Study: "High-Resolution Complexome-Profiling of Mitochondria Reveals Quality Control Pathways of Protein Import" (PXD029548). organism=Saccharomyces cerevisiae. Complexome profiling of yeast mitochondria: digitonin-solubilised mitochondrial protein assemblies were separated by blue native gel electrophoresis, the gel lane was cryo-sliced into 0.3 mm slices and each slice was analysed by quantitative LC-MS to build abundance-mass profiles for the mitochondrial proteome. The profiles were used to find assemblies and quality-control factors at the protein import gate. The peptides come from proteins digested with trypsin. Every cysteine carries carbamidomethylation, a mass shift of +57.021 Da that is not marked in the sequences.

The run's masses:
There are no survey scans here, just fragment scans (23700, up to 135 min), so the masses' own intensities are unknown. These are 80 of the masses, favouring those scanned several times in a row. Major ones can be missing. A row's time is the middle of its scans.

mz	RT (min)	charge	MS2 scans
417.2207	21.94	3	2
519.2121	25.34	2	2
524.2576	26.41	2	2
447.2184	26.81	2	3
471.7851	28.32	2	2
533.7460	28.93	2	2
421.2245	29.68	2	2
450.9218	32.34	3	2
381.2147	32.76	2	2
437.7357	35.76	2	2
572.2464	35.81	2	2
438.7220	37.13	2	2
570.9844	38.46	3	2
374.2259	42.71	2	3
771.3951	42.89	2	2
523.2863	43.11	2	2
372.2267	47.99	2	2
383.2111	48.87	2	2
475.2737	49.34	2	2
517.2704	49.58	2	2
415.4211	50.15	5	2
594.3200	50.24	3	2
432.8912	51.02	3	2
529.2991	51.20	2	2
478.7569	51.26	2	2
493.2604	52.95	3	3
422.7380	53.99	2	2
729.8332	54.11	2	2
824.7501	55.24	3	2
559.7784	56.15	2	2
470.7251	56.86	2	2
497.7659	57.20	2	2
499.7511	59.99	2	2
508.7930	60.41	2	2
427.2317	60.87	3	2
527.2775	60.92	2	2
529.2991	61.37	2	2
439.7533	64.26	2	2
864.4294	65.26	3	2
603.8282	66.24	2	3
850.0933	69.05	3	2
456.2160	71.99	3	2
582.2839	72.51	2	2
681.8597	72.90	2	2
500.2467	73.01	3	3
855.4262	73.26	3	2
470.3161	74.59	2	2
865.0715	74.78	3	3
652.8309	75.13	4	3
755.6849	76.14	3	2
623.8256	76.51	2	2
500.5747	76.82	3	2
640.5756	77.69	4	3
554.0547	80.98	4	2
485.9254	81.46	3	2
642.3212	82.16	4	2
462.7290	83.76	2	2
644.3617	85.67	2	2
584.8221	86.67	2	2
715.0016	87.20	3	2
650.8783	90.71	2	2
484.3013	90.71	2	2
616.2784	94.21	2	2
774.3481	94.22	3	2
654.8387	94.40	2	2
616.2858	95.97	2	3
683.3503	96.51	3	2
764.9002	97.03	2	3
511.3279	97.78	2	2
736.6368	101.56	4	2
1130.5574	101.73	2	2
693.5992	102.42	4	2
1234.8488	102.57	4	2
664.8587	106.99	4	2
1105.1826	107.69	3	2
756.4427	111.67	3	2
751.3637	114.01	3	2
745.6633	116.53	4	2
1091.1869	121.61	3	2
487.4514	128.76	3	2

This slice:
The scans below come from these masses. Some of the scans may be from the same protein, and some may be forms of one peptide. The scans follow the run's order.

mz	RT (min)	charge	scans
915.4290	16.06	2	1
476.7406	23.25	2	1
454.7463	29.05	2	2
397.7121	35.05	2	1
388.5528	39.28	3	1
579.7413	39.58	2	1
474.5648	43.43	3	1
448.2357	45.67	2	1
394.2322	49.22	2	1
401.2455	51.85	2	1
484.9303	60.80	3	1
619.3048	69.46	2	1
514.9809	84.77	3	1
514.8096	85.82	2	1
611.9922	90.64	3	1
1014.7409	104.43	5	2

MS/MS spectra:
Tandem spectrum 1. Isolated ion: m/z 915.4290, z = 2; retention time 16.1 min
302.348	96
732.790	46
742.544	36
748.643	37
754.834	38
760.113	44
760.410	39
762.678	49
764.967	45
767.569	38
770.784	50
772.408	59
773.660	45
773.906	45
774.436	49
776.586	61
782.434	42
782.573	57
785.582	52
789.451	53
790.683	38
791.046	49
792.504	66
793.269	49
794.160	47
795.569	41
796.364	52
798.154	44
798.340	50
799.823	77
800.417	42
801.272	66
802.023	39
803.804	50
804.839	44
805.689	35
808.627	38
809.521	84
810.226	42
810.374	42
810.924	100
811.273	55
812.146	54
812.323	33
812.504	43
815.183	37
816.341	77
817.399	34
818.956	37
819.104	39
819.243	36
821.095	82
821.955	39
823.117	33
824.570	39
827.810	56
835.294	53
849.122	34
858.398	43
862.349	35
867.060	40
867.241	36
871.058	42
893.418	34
Identified fragments: no assignments
Sequence: no reliable match

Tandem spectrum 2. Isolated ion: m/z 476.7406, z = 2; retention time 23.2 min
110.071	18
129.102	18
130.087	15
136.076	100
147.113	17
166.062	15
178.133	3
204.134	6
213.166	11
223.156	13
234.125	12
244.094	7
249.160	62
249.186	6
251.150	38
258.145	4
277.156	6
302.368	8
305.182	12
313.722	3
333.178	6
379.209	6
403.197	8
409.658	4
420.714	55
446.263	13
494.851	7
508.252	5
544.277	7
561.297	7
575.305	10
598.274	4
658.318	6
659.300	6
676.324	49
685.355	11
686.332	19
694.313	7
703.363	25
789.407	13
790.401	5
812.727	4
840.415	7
Identified fragments:
147.113 → y1 +K
204.134 → y2 +G
305.182 → y3 +T
561.297 → y5 +QQ
676.324 → y6 +D
789.407 → y7 +I
277.156 → b2 +YI
129.102 → y1-H2O
130.087 → y1-NH3
544.277 → y5-NH3
658.318 → y6-H2O
659.300 → y6-NH3
249.160 → a2
244.094 → DQ internal
136.076 → imm Y
Sequence: YIDQQTGK
Probability correct: 99%
Further peaks fit a co-eluting peptide: LHQELGEK [z=2] - b2 251.150, y3 333.178, b3 379.209, y4 446.263, b4 508.252, y5 575.305, y6 703.363

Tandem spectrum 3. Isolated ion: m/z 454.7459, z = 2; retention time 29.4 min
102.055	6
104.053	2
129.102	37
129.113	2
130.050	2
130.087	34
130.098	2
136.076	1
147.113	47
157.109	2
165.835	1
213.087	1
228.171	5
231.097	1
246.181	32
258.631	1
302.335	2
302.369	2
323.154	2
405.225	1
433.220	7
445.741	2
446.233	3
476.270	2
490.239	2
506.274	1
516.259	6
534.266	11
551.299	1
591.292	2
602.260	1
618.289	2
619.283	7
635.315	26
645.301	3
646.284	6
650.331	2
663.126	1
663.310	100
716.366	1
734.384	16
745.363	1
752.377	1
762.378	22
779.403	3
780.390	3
Identified fragments:
147.113 → y1 +K
246.181 → y2 +V
476.270 → y4 +TE
752.377 → y6 +FE
433.220 → b3 +RFE
534.266 → b4 +T
663.310 → b5 +E
762.378 → b6 +V
129.102 → y1-H2O
130.087 → y1-NH3
228.171 → y2-H2O
516.259 → b4-H2O
258.631 → b4-H2O 2+
645.301 → b5-H2O
646.284 → b5-NH3
323.154 → b5-H2O 2+
129.113 → a1
405.225 → a3
506.274 → a4
635.315 → a5
734.384 → a6
445.741 → precursor-H2O 2+
446.233 → precursor-NH3 2+
213.087 → ET-H2O internal
231.097 → ET internal
102.055 → imm E
Sequence: RFETEVK
Probability correct: 99%

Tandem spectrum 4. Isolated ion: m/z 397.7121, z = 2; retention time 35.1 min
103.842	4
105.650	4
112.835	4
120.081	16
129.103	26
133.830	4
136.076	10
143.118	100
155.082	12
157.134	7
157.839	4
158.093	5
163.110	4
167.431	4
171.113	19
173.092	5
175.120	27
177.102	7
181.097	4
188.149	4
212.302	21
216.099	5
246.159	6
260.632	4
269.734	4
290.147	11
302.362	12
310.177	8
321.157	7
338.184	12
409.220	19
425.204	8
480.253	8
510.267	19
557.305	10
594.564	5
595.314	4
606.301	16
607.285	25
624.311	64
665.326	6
Identified fragments:
175.120 → y1 +R
338.184 → y2 +Y
409.220 → y3 +A
510.267 → y4 +T
624.311 → y5 +N
171.113 → b2 +GL
158.093 → y1-NH3
321.157 → y2-NH3
606.301 → y5-H2O
607.285 → y5-NH3
143.118 → a2
155.082 → TA-H2O internal
173.092 → TA internal
216.099 → NT internal
136.076 → imm Y
Sequence: GLNTAYR
Probability correct: 99%

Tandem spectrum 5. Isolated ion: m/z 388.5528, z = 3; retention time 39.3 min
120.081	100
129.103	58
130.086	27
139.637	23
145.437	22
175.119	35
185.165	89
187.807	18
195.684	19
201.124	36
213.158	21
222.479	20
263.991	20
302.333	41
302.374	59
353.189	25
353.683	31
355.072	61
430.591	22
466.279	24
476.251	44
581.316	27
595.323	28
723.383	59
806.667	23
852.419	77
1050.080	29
Identified fragments:
175.119 → y1 +R
466.279 → y3 +KY
595.323 → y4 +E
723.383 → y5 +Q
852.419 → y6 +E
476.251 → y7 2+ +V
213.158 → b2 +VL
353.189 → y5-H2O 2+
353.683 → y5-NH3 2+
185.165 → a2
Sequence: VLVEQEKYR
Probability correct: 99%

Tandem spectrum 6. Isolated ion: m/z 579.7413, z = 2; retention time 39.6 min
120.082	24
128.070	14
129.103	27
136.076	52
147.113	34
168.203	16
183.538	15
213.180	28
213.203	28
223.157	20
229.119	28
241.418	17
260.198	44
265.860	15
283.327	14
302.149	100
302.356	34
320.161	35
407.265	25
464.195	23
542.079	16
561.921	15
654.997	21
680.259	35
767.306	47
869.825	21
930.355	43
Identified fragments:
464.195 → y3 +ECR
680.259 → y5 +TD
767.306 → y6 +S
930.355 → y7 +Y
229.119 → b2 +LD
136.076 → imm Y
Sequence: LDYSTDECR
Probability correct: 99%

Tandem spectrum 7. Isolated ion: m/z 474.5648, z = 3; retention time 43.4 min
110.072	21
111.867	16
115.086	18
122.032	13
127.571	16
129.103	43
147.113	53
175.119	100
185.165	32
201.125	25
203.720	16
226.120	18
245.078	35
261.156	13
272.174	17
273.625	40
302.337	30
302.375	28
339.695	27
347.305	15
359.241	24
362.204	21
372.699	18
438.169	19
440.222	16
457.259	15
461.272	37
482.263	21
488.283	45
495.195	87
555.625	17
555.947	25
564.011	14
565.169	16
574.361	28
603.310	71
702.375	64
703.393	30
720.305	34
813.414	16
Identified fragments:
175.119 → y1 +R
359.241 → y3 +IA
488.283 → y4 +E
603.310 → y5 +D
702.375 → y6 +V
438.169 → b4
495.195 → b5 +G
720.305 → b7 +PQ
813.414 → y7-NH3
226.120 → PQ internal
245.078 → DE internal
110.072 → imm H
Sequence: HGQDGPQVDEIAR
Probability correct: 99%

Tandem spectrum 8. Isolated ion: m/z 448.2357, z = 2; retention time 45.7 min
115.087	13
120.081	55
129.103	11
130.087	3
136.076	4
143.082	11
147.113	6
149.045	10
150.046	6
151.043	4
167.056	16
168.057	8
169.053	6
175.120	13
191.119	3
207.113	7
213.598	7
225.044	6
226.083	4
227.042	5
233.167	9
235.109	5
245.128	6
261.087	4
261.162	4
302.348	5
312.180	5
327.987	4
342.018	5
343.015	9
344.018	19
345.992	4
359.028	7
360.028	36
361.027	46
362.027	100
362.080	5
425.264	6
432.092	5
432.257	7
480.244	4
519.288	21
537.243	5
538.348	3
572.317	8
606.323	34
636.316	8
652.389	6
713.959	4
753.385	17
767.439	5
Identified fragments:
175.120 → y1 +R
432.257 → y4 +GLS
519.288 → y5 +S
606.323 → y6 +S
753.385 → y7 +F
143.082 → b2 +AA
245.128 → y2-NH3
115.087 → a2
120.081 → imm F
Sequence: AAFSSGLSR
Probability correct: 99%

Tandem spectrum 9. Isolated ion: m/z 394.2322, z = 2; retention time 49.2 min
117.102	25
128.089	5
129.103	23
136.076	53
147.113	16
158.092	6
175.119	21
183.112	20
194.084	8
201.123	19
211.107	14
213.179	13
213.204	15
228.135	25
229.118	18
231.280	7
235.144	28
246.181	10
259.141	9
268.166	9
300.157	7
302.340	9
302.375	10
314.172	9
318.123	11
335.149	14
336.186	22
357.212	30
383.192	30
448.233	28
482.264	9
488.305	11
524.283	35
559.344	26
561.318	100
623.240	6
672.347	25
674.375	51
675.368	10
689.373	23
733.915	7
Identified fragments:
147.113 → y1 +K
488.305 → y4 +LVE
559.344 → y5 +A
674.375 → y6 +D
229.118 → b2 +LD
300.157 → b3 +A
129.103 → y1-H2O
357.212 → y3-H2O
211.107 → b2-H2O
201.123 → a2
Sequence: LDALVEK
Probability correct: 45%

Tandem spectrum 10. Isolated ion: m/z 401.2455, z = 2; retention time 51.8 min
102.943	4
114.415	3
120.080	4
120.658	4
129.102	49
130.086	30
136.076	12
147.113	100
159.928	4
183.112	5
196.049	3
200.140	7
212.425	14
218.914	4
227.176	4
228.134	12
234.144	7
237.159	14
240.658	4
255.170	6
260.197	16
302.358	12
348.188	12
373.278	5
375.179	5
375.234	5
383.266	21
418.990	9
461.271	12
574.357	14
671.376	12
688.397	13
Identified fragments:
147.113 → y1 +K
234.144 → y2 +S
348.188 → y3 +N
461.271 → y4 +L
574.357 → y5 +I
688.397 → y6 +N
228.134 → b2 +IN
129.102 → y1-H2O
130.086 → y1-NH3
671.376 → y6-NH3
200.140 → a2
227.176 → IL internal
Sequence: INILNSK
Probability correct: 99%

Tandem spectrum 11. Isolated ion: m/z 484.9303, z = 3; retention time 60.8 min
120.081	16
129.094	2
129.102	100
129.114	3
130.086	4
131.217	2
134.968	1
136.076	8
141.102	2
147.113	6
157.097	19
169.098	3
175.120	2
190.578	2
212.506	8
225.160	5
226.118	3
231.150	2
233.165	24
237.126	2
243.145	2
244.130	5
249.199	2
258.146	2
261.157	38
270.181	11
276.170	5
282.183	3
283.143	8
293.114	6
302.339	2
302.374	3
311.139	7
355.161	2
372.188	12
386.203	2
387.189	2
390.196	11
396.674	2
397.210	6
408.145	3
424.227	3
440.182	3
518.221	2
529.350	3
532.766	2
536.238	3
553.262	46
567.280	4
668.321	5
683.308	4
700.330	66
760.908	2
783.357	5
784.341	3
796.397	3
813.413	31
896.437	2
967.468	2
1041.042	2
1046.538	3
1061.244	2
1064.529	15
Identified fragments:
147.113 → y1 +K
567.280 → y4 +YQE
668.321 → y5 +T
783.357 → y6 +D
896.437 → y7 +L
967.468 → y8 +A
1064.529 → y9 +P
532.766 → y9 2+
261.157 → b2 +IF
129.102 → y1-H2O
130.086 → y1-NH3
258.146 → y2-H2O
386.203 → y3-H2O
387.189 → y3-NH3
243.145 → b2-H2O
233.165 → a2
282.183 → PAL internal
397.210 → PALD internal
120.081 → imm F
136.076 → imm Y
Sequence: IFKPALDTYQEK
Probability correct: 99%

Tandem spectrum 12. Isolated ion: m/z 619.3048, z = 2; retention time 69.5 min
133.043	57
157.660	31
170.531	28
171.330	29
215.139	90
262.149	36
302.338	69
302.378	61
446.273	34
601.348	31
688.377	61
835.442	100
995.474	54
Identified fragments:
262.149 → y2 +SR
446.273 → y4 +AL
688.377 → y6 +NQ
835.442 → y7 +F
995.474 → y8 +C
215.139 → a2
133.043 → imm C(cam)
Sequence: EICFNQALSR
Probability correct: 99%

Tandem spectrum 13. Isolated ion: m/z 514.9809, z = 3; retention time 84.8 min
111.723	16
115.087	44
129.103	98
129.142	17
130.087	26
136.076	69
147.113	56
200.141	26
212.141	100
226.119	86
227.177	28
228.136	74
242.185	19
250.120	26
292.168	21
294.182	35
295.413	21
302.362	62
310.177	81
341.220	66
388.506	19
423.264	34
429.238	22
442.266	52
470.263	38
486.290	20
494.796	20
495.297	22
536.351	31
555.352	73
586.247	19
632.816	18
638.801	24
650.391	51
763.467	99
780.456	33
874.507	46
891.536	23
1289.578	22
Identified fragments:
147.113 → y1 +K
310.177 → y2 +Y
423.264 → y3 +L
536.351 → y4 +L
650.391 → y5 +N
763.467 → y6 +I
891.536 → y7 +Q
494.796 → y8 2+ +P
242.185 → b2 +LK
555.352 → b5 +ELA
780.456 → b7 +PQ
129.103 → y1-H2O
130.087 → y1-NH3
292.168 → y2-H2O
874.507 → y7-NH3
486.290 → y8-NH3 2+
495.297 → b9-H2O 2+
200.141 → IN-CO internal
226.119 → PQ internal
227.177 → LL internal
228.136 → IN internal
341.220 → INL internal
442.266 → KELA internal
136.076 → imm Y
Sequence: LKELAPQINLLYK
Probability correct: 98%

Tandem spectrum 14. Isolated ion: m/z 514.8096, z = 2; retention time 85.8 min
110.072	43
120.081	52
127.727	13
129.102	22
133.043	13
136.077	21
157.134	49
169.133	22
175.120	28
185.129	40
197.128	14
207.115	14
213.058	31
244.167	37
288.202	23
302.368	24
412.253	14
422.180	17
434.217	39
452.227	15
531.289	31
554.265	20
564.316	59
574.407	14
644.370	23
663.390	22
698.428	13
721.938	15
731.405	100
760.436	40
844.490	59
Identified fragments:
175.120 → y1 +R
531.289 → y4 +LNE
644.370 → y5 +L
731.405 → y6 +S
844.490 → y7 +I
185.129 → b2 +AL
157.134 → a2
Sequence: ALISLLNER
Probability correct: 99%

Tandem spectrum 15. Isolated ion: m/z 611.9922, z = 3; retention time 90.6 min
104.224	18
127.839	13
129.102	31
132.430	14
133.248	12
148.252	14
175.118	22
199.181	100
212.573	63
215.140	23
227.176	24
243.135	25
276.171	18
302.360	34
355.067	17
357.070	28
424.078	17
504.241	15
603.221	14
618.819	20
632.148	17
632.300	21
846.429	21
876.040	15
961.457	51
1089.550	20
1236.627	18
Identified fragments:
175.118 → y1 +R
504.241 → y4 +EAE
632.300 → y5 +Q
846.429 → y7 +TL
961.457 → y8 +D
1089.550 → y9 +K
1236.627 → y10 +F
618.819 → y10 2+
227.176 → b2 +LI
199.181 → a2
215.140 → TL internal
243.135 → IE internal
276.171 → FK internal
Sequence: LIELEFKDTLQEAER
Probability correct: 99%

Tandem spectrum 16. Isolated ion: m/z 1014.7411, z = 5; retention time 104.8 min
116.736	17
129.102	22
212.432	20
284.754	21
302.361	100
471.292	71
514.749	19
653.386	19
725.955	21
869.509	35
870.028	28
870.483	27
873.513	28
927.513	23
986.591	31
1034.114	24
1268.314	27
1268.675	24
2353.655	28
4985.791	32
Identified fragments: no assignments
Sequence: unassigned

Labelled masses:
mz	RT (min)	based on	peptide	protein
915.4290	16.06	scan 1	no label	-
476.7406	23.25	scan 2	YIDQQTGK	EMP47
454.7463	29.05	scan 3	RFETEVK	SEC66
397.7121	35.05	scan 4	GLNTAYR	COQ5
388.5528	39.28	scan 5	VLVEQEKYR	EMP47
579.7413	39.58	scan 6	LDYSTDECR	MRX10
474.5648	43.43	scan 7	HGQDGPQVDEIAR	EMP47
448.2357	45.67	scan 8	AAFSSGLSR	MRX10
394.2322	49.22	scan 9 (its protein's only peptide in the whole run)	LDALVEK (only a guess)	ITC1, if the peptide is right (rests on one peptide)
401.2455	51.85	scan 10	INILNSK	MRX10
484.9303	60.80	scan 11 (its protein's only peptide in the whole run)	IFKPALDTYQEK	FMP33 (rests on one peptide)
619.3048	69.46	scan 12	EICFNQALSR	SEC66
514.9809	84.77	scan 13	LKELAPQINLLYK	SEC66
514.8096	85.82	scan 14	ALISLLNER	MRX10
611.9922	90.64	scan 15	LIELEFKDTLQEAER	SEC66
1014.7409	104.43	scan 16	no label	-

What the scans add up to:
- Scans 2, 5 and 7: 3 peptides of Protein EMP47 (EMP47, P43555). These scans cover residues 276-283, 386-394 and 400-412 of its 445 residues.
- Scans 3, 12, 13 and 15: 4 peptides of Translocation protein SEC66 (SEC66, P33754). These scans cover residues 110-122, 133-154 and 169-178 of its 206 residues.
- Scans 6, 8, 10 and 14: 4 peptides of MIOREX complex component 10 (MRX10, Q05648). These scans cover residues 250-258 and 346-370 of its 414 residues.